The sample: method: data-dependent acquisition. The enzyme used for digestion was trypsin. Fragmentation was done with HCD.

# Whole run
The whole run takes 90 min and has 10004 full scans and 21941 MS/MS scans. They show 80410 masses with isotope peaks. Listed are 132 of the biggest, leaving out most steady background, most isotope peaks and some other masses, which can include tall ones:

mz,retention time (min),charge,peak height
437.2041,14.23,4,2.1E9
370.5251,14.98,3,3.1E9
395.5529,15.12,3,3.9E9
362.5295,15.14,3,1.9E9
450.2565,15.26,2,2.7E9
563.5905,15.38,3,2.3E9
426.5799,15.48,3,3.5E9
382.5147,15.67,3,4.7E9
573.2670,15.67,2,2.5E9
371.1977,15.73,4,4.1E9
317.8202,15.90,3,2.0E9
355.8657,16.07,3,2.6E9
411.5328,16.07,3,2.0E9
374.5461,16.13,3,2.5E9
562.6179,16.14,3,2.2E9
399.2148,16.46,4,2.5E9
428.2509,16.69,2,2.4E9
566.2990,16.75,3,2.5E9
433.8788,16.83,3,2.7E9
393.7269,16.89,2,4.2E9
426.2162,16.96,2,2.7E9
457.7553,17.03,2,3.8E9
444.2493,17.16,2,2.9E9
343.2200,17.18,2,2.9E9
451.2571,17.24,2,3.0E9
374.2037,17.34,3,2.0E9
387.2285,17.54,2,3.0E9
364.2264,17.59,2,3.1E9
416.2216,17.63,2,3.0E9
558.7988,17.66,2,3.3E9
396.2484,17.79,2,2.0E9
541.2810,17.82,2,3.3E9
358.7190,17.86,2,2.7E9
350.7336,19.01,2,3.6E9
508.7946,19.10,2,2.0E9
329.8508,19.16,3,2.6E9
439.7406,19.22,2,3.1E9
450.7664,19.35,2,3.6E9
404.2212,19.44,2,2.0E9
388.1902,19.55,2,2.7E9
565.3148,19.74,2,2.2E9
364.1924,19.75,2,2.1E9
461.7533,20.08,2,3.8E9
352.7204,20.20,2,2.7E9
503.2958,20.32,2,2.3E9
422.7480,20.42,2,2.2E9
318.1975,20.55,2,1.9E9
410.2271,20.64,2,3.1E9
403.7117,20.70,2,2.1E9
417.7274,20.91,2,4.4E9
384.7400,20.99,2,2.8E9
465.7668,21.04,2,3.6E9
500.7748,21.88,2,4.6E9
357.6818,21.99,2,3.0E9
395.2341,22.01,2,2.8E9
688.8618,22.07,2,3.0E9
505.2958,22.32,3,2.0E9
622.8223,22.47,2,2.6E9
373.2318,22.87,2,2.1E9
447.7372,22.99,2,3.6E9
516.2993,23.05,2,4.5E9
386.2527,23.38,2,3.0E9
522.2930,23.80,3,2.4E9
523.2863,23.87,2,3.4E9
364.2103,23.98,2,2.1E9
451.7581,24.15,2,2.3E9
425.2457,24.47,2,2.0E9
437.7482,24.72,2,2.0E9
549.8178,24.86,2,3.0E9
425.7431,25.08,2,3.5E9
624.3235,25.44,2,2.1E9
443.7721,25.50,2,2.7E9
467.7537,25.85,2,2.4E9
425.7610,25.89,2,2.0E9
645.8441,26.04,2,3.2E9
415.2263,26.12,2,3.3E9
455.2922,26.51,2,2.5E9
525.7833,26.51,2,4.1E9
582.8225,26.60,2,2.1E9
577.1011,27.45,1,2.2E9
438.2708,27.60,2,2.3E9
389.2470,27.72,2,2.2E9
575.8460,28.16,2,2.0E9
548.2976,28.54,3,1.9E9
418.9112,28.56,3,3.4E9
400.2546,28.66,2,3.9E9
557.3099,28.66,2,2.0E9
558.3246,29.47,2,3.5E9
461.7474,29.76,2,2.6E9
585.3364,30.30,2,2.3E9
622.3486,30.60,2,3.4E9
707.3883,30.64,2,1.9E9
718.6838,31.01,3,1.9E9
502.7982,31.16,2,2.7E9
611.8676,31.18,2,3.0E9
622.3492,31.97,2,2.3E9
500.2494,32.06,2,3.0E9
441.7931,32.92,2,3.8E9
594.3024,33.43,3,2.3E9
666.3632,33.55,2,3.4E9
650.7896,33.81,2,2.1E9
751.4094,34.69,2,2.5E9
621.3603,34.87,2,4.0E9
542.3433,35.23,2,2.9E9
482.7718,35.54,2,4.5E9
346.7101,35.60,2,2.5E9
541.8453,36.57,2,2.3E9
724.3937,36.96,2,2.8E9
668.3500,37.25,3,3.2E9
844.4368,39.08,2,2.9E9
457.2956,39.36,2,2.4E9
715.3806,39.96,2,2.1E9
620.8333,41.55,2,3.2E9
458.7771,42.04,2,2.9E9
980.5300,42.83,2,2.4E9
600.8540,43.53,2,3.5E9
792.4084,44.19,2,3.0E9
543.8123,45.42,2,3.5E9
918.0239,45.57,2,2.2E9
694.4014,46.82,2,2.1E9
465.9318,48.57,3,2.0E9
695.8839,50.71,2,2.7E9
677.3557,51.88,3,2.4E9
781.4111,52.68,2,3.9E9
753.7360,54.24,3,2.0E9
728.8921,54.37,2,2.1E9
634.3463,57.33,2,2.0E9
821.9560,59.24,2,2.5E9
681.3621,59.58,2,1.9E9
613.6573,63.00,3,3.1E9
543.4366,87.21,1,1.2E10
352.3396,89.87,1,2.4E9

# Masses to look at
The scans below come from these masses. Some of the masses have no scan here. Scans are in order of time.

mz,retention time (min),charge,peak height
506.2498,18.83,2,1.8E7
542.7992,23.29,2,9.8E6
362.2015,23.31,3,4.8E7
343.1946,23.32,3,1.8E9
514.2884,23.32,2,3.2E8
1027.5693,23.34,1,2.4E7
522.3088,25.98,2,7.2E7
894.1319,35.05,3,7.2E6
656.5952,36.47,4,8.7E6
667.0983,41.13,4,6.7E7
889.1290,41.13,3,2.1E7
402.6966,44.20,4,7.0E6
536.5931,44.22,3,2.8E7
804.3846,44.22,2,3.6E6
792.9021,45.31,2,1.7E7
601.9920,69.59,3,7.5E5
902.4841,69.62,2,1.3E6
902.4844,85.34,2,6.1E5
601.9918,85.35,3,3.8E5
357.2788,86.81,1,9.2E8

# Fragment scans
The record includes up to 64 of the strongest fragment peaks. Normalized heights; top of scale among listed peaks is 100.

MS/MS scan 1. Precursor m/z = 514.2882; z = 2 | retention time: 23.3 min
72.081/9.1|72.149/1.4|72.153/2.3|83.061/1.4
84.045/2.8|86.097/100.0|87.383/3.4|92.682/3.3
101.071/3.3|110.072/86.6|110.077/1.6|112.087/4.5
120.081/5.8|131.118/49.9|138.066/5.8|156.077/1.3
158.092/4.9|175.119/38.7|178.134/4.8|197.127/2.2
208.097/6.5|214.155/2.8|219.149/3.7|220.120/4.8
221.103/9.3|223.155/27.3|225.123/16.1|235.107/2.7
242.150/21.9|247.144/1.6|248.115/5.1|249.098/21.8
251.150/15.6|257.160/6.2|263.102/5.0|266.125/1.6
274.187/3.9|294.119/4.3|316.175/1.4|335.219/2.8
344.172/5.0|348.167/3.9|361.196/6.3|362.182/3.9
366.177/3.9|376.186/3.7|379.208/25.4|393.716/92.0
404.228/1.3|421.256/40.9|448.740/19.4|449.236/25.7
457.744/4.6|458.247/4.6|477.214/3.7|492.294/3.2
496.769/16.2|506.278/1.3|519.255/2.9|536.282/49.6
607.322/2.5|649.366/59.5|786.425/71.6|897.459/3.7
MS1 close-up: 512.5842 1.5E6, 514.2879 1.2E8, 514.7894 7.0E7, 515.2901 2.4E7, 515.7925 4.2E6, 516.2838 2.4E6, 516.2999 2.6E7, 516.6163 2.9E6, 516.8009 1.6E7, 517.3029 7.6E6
Top hit: LQHIDFVR
How sure: 99%
Annotation: y1 = 175.119, y2 = 274.187, y3 = 421.256, y4 = 536.282, y5 = 649.366, y6 = 786.425, y6^2 = 393.716, y7^2 = 457.744, b2 = 242.150, b3 = 379.208, b4 = 492.294, b5 = 607.322, y1-NH3 = 158.092, y2-NH3 = 257.160, y3-NH3 = 404.228, y4-NH3 = 519.255, y7-NH3 = 897.459, y7-H2O^2 = 448.740, y7-NH3^2 = 449.236, b2-NH3 = 225.123, b3-H2O = 361.196, b3-NH3 = 362.182, a2 = 214.155, internal FV-CO = 219.149, internal HI-CO = 223.155, internal DF-CO = 235.107, internal FV = 247.144, internal HI = 251.150, internal DF = 263.102, internal QH = 266.125, internal HID = 366.177, internal IDF = 376.186, imm V = 72.081, imm Q-NH3 = 84.045, imm L/I = 86.097, imm Q = 101.071, imm H = 110.072, imm R-NH3 = 112.087, imm F = 120.081, y7^2 13C = 458.247

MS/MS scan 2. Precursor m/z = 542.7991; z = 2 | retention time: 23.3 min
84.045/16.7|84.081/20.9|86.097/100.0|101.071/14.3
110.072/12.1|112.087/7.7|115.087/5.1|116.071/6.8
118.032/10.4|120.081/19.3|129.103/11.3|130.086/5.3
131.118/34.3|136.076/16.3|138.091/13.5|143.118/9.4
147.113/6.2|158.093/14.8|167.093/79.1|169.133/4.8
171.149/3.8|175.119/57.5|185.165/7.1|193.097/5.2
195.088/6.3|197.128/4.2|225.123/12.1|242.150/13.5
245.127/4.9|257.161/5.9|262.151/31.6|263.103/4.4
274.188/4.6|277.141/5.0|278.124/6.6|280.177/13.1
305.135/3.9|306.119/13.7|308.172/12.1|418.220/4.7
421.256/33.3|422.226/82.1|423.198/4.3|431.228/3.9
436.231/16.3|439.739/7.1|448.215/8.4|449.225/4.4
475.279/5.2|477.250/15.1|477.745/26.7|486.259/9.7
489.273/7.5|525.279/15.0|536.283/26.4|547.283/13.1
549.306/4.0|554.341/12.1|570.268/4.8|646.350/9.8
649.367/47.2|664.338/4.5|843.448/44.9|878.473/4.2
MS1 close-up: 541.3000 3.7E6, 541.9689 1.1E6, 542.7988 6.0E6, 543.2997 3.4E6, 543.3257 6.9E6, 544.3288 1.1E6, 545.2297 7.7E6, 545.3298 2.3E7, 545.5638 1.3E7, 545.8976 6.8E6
Relative to scan 1, this peptide measures about 57.02 Da heavier. Recurring here: scan 1's b2, y1, y2, y3, y4 and y5. Moved by the same mass, divided by the ion's charge: that scan's b3 to 436.231, b5 to 664.338, y6 to 843.448, y6^2 to 422.226, y7^2 to 486.259.
Top hit: LQH[Carbamidomethyl]IDFVR
How sure: 90%
Annotation: y1 = 175.119, y2 = 274.188, y3 = 421.256, y4 = 536.283, y5 = 649.367, y6 = 843.448, y6^2 = 422.226, y7^2 = 486.259, b2 = 242.150, b3 = 436.231, b5 = 664.338, y1-NH3 = 158.093, y2-NH3 = 257.161, y7-H2O^2 = 477.250, y7-NH3^2 = 477.745, b2-NH3 = 225.123, b3-H2O = 418.220, internal DF = 263.103, internal H[Carbamidomethyl]I-CO = 280.177, internal H[Carbamidomethyl]I = 308.172, internal H[Carbamidomethyl]ID = 423.198, internal H[Carbamidomethyl]IDF = 570.268, imm Q-NH3 = 84.045, imm L/I = 86.097, imm Q = 101.071, imm H = 110.072, imm R-NH3 = 112.087, imm F = 120.081

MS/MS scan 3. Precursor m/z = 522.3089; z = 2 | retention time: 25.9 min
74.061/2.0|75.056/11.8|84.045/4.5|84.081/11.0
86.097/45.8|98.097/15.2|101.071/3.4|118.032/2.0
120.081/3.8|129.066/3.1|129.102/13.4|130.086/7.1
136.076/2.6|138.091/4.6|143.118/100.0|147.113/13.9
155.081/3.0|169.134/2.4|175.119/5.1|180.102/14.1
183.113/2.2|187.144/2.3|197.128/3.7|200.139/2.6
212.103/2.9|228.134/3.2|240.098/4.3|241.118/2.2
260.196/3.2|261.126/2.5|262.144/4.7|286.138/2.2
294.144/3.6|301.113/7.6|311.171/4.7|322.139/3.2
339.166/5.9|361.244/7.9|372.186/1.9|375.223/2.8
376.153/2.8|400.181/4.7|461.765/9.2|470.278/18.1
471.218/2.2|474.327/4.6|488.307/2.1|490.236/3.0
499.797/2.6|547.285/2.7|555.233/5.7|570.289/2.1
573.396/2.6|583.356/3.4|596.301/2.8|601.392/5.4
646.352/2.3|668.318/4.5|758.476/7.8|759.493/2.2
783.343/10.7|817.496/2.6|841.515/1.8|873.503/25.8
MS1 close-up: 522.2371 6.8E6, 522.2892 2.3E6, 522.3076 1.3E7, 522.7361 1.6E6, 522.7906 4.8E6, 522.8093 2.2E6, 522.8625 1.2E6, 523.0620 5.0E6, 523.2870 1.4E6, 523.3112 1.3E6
Top hit: [Carbamidomethyl]-IDGQVITIK
How sure: 90%
Annotation: y1 = 147.113, y2 = 260.196, y3 = 361.244, y4 = 474.327, y5 = 573.396, y7 = 758.476, y8 = 873.503, b2 = 286.138, b4 = 471.218, b5 = 570.289, y1-H2O = 129.102, y1-NH3 = 130.086, a1 = 143.118, internal QV-CO = 200.139, internal QV = 228.134, internal DGQ = 301.113, internal DGQV = 400.181, imm T = 74.061, imm Q-NH3 = 84.045, imm K-NH3 = 84.081, imm L/I = 86.097, imm Q = 101.071

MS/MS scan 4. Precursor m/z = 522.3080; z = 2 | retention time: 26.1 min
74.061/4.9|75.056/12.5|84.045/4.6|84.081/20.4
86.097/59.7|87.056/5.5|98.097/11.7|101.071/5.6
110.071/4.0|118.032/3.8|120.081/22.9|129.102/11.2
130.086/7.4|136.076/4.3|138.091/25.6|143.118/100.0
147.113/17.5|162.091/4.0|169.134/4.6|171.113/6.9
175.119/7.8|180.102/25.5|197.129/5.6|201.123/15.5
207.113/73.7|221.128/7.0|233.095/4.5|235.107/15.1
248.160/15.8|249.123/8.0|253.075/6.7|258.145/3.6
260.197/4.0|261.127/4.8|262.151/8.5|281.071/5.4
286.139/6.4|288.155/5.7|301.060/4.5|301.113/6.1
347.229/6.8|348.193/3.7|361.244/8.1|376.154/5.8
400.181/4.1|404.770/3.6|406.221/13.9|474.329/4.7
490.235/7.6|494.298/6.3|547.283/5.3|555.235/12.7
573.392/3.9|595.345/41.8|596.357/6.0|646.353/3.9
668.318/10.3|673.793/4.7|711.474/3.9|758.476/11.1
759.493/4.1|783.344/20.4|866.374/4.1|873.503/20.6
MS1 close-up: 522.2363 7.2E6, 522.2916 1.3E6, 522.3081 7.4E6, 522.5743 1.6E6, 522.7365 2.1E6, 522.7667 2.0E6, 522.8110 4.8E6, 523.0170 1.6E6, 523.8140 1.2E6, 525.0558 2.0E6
The same precursor as scan 3 and at about the same time. Recurring here: scan 3's b2, y1, y2, y3, y4, y5, y7 and y8.
Top hit: [Carbamidomethyl]-IDGQVITIK
How sure: 70%
Annotation: y1 = 147.113, y2 = 260.197, y3 = 361.244, y4 = 474.329, y5 = 573.392, y7 = 758.476, y8 = 873.503, b1 = 171.113, b2 = 286.139, y1-H2O = 129.102, y1-NH3 = 130.086, a1 = 143.118, a2 = 258.145, internal DGQ = 301.113, internal DGQV = 400.181, imm T = 74.061, imm Q-NH3 = 84.045, imm K-NH3 = 84.081, imm L/I = 86.097, imm Q = 101.071

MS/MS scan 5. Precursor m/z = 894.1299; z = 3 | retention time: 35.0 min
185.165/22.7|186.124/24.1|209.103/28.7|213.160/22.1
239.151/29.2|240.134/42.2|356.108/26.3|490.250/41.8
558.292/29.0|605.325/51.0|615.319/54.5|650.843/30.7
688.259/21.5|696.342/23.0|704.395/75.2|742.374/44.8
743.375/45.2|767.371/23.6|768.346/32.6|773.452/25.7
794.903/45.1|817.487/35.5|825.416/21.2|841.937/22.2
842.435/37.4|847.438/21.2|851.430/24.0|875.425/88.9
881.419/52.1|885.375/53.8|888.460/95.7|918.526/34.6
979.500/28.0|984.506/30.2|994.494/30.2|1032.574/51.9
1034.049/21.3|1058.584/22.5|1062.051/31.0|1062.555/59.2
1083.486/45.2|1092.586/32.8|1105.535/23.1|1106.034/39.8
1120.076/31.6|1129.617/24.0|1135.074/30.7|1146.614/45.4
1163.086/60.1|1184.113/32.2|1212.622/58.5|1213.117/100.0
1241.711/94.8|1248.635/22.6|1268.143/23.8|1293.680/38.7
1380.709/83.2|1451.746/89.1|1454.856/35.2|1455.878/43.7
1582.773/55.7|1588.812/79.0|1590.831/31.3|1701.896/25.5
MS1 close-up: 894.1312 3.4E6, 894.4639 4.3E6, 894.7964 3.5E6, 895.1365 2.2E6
Top hit: unassigned

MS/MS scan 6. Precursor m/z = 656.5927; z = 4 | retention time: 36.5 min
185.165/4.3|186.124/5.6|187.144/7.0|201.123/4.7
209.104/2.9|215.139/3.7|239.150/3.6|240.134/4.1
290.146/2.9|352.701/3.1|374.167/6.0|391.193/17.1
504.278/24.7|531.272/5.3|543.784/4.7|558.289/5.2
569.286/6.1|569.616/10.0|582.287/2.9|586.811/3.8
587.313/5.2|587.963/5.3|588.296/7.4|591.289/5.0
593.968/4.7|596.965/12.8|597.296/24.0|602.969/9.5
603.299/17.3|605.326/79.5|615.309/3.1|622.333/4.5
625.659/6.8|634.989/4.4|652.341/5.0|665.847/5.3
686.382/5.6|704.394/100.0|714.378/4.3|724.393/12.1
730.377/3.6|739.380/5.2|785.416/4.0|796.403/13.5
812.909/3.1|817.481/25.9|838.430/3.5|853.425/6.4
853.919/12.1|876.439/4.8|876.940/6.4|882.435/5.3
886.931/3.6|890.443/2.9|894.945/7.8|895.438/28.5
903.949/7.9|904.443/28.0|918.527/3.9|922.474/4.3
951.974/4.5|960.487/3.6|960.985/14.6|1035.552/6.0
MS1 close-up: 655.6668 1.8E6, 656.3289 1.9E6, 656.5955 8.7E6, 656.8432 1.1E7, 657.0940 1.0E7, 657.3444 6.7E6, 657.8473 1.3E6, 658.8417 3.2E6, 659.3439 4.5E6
Top hit: KQVSDGVAHIHASFNNTIVTITDR
How sure: 99%
Annotation: y2 = 290.146, y3 = 391.193, y4 = 504.278, y5 = 605.326, y6 = 704.394, y6^2 = 352.701, y7 = 817.481, y8 = 918.527, b5 = 558.289, b6 = 615.309, b7 = 714.378, b8 = 785.416, b9 = 922.474, b10 = 1035.552, b11^2 = 586.811, b12^2 = 622.333, b13^2 = 665.847, b14^2 = 739.380, b15^2 = 796.403, b15^3 = 531.272, b16^2 = 853.425, b16^3 = 569.286, b17^2 = 903.949, b17^3 = 602.969, b18^2 = 960.487, y3-NH3 = 374.167, y5-H2O = 587.313, y5-NH3 = 588.296, y6-H2O = 686.382, b2-H2O = 239.150, b2-NH3 = 240.134, b6-H2O = 597.296, b14-H2O^2 = 730.377, b17-H2O^2 = 894.945, b17-NH3^2 = 895.438, b18-NH3^2 = 951.974, precursor-NH3^4 = 652.341, internal TI-CO = 187.144, internal VT = 201.123, internal AH = 209.104, internal TI = 215.139, b16^3 13C = 569.616, b17^3 13C = 603.299, b16^2 13C = 853.919

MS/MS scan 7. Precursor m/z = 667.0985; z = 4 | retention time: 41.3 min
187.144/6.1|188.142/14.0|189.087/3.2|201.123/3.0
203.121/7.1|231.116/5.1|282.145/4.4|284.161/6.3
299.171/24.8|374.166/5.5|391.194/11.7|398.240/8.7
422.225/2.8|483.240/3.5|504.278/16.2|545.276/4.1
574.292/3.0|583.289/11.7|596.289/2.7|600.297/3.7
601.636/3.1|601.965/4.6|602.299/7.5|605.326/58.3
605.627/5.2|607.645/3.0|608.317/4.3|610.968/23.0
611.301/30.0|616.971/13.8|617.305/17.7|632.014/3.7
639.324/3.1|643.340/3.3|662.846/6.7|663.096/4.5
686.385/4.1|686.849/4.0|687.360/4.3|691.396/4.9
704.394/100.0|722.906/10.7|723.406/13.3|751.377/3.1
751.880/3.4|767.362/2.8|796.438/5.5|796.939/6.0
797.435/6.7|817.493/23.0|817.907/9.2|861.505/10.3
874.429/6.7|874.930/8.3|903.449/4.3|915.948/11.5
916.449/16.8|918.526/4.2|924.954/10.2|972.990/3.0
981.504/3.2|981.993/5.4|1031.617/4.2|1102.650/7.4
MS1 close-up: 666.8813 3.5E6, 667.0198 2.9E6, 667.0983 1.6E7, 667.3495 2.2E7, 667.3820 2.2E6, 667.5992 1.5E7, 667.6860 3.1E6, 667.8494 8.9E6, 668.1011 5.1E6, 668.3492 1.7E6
Relative to scan 6, the neutral mass is about 42.02 Da heavier. Recurring here: scan 6's y3, y4, y5, y6 and y8. Shifted by that mass, divided by the ion's charge: scan 6's b12^2 to 643.340, b13^2 to 686.849, b15^3 to 545.276, b16^2 to 874.429, b16^3 to 583.289.
Top hit: K[Acetyl]QVSDGVAHIHASFNNTIVTITDR
How sure: 85%
Annotation: y3 = 391.194, y4 = 504.278, y5 = 605.326, y6 = 704.394, y8 = 918.526, b2 = 299.171, b3 = 398.240, b5 = 600.297, b12^2 = 643.340, b13^2 = 686.849, b15^3 = 545.276, b16^2 = 874.429, b16^3 = 583.289, b17^2 = 924.954, b17^3 = 616.971, b18^2 = 981.504, y3-NH3 = 374.166, y6-H2O = 686.385, b2-NH3 = 282.145, b14-H2O^2 = 751.377, b14-NH3^2 = 751.880, b17-H2O^2 = 915.948, b18-NH3^2 = 972.990, precursor-NH3^4 = 662.846, internal VT = 201.123, b17^3 13C = 617.305, precursor-NH3^4 13C = 663.096, b16^2 13C = 874.930, b17-H2O^2 13C = 916.449

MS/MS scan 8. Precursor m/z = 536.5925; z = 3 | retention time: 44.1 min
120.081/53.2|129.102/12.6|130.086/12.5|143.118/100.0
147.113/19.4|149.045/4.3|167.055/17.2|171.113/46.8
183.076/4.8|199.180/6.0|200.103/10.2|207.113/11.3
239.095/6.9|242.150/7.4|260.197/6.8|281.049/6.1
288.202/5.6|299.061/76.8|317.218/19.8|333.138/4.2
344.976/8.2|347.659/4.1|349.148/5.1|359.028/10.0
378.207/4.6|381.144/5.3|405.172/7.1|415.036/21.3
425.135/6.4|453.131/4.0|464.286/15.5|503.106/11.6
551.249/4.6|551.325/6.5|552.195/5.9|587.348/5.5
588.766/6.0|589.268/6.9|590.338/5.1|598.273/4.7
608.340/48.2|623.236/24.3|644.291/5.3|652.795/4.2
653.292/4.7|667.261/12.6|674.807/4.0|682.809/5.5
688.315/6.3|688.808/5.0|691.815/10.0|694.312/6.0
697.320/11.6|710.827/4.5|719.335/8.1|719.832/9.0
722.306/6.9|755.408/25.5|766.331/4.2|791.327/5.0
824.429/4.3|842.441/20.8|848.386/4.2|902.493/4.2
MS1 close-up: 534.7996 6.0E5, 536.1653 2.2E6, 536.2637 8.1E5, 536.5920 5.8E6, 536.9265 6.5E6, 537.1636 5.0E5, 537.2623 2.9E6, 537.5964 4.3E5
Top hit: GLAQGTDVSFGSFGLK and an aluminium ion in place of three protons (+23.958 Da), position not fixed by the fragments
How sure: 90%
Annotation: y1 = 147.113, y2 = 260.197, y3 = 317.218, y4 = 464.286, y6 = 608.340, y7 = 755.408, y7^2 = 378.207, y8 = 842.441, y14^2 = 719.335, b2 = 171.113, b3 = 242.150, b7 = 667.261, b8 = 766.331, y1-H2O = 129.102, y1-NH3 = 130.086, y8-H2O = 824.429, y13-H2O^2 = 674.807, a2 = 143.118, internal AQ = 200.103, internal GSFG = 349.148, imm F = 120.081, y14^2 13C = 719.832

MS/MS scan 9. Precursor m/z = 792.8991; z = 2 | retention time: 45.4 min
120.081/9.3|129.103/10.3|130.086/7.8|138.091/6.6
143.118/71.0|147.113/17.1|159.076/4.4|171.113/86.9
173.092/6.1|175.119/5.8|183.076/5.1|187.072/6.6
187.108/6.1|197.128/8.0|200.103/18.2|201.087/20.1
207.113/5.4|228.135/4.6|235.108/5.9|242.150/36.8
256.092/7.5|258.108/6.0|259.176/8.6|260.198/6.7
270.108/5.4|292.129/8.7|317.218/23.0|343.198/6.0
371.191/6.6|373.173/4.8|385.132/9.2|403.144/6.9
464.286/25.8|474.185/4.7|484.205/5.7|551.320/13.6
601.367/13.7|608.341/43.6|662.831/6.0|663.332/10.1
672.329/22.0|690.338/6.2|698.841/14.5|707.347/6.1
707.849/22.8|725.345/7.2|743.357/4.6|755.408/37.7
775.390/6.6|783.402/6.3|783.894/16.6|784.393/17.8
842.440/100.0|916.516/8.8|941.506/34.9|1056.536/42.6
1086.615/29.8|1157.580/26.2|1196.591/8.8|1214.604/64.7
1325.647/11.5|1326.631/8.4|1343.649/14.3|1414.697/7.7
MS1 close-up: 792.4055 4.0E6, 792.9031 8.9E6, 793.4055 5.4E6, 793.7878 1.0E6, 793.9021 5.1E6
Against scan 8, the neutral mass is about 22.97 Da lighter. Recurring here: that scan's b3, y1, y2, y3, y4, y6, y7 and y8. Moved by the same mass, divided by the ion's charge: scan 8's b8 to 743.357, y14^2 to 707.849.
Top hit: GLAQ[Deamidated]GTDVSFGSFGLK
How sure: 99%
Annotation: y1 = 147.113, y2 = 260.198, y3 = 317.218, y4 = 464.286, y5 = 551.320, y6 = 608.341, y7 = 755.408, y8 = 842.440, y9 = 941.506, y10 = 1056.536, y11 = 1157.580, y12 = 1214.604, y13 = 1343.649, y13^2 = 672.329, y14^2 = 707.849, b2 = 171.113, b3 = 242.150, b4 = 371.191, b8 = 743.357, y1-H2O = 129.103, y1-NH3 = 130.086, y12-H2O = 1196.591, y13-H2O = 1325.647, y13-NH3 = 1326.631, y14-H2O^2 = 698.841, b8-H2O = 725.345, a2 = 143.118, a4 = 343.198, precursor-H2O^2 = 783.894, internal GT = 159.076, internal AQ[Deamidated]-CO = 173.092, internal Q[Deamidated]G = 187.072, internal VS = 187.108, internal AQ[Deamidated] = 201.087, internal SF-CO = 207.113, internal SF = 235.108, internal AQ[Deamidated]G = 258.108, internal SFG = 292.129, internal GTDV = 373.173, internal Q[Deamidated]GTD = 403.144, imm F = 120.081, precursor-H2O^2 13C = 784.393

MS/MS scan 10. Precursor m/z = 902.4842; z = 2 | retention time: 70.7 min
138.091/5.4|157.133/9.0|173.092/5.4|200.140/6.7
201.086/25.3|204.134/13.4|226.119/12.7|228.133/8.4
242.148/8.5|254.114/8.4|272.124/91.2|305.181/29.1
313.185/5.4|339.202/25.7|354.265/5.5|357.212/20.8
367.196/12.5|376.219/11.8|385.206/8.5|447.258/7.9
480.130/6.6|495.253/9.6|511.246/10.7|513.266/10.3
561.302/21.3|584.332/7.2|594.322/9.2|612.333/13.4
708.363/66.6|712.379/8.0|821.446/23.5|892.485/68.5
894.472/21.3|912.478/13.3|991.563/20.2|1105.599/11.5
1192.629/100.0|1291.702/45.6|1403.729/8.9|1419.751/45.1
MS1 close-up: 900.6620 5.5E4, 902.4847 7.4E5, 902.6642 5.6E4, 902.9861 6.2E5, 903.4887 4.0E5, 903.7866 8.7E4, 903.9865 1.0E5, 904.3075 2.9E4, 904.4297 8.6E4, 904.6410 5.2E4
Top hit: EAAIQVSNVAIFNAATGK
How sure: 99%
Annotation: y2 = 204.134, y3 = 305.181, y4 = 376.219, y5 = 447.258, y6 = 561.302, y7 = 708.363, y8 = 821.446, y9 = 892.485, y10 = 991.563, y11 = 1105.599, y12 = 1192.629, y13 = 1291.702, y14 = 1419.751, b2 = 201.086, b3 = 272.124, b4 = 385.206, b5 = 513.266, b6 = 612.333, b9 = 912.478, b3-H2O = 254.114, b4-H2O = 367.196, b5-H2O = 495.253, b6-H2O = 594.322, b9-H2O = 894.472, a2 = 173.092, a4 = 357.212, internal QV-CO = 200.140, internal QV = 228.133, internal IQ = 242.148, internal AIQ = 313.185

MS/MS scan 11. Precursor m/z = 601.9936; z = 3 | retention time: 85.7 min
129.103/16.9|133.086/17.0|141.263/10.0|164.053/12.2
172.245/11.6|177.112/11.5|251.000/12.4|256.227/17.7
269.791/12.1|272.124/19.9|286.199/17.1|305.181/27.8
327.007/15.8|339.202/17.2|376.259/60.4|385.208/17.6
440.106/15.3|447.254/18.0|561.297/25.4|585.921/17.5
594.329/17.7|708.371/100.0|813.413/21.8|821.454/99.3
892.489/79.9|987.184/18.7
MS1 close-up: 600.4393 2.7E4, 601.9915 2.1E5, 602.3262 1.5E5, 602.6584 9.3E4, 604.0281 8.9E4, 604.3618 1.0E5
The same neutral mass as scan 10, at another charge, but 15 min later. Recurring here: scan 10's b3, b4, y3, y5, y6, y7, y8 and y9.
Top hit: EAAIQVSNVAIFNAATGK
How sure: 99%
Annotation: y3 = 305.181, y5 = 447.254, y6 = 561.297, y7 = 708.371, y8 = 821.454, y9 = 892.489, b3 = 272.124, b4 = 385.208, b8 = 813.413, y1-H2O = 129.103, b6-H2O = 594.329

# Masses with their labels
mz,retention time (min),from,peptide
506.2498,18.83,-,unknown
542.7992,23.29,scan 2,LQH[Carbamidomethyl]IDFVR
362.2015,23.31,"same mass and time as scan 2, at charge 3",LQH[Carbamidomethyl]IDFVR
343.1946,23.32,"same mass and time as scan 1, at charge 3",LQHIDFVR
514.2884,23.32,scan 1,LQHIDFVR
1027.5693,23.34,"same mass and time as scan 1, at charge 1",LQHIDFVR
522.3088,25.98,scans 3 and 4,[Carbamidomethyl]-IDGQVITIK
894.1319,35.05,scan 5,unknown
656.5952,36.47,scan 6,KQVSDGVAHIHASFNNTIVTITDR
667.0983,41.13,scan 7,K[Acetyl]QVSDGVAHIHASFNNTIVTITDR
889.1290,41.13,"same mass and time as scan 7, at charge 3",K[Acetyl]QVSDGVAHIHASFNNTIVTITDR
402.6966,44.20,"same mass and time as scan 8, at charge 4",GLAQGTDVSFGSFGLK with an aluminium ion in place of three protons (+23.958 Da); the site is not settled
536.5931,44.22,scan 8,"GLAQGTDVSFGSFGLK plus an aluminium ion in place of three protons (+23.958 Da), site not determined"
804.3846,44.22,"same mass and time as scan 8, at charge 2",GLAQGTDVSFGSFGLK + an aluminium ion in place of three protons (+23.958 Da) (site open)
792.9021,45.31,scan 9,GLAQ[Deamidated]GTDVSFGSFGLK
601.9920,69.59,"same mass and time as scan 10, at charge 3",EAAIQVSNVAIFNAATGK
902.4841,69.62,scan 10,EAAIQVSNVAIFNAATGK
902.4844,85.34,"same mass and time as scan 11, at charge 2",EAAIQVSNVAIFNAATGK
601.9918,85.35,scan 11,EAAIQVSNVAIFNAATGK
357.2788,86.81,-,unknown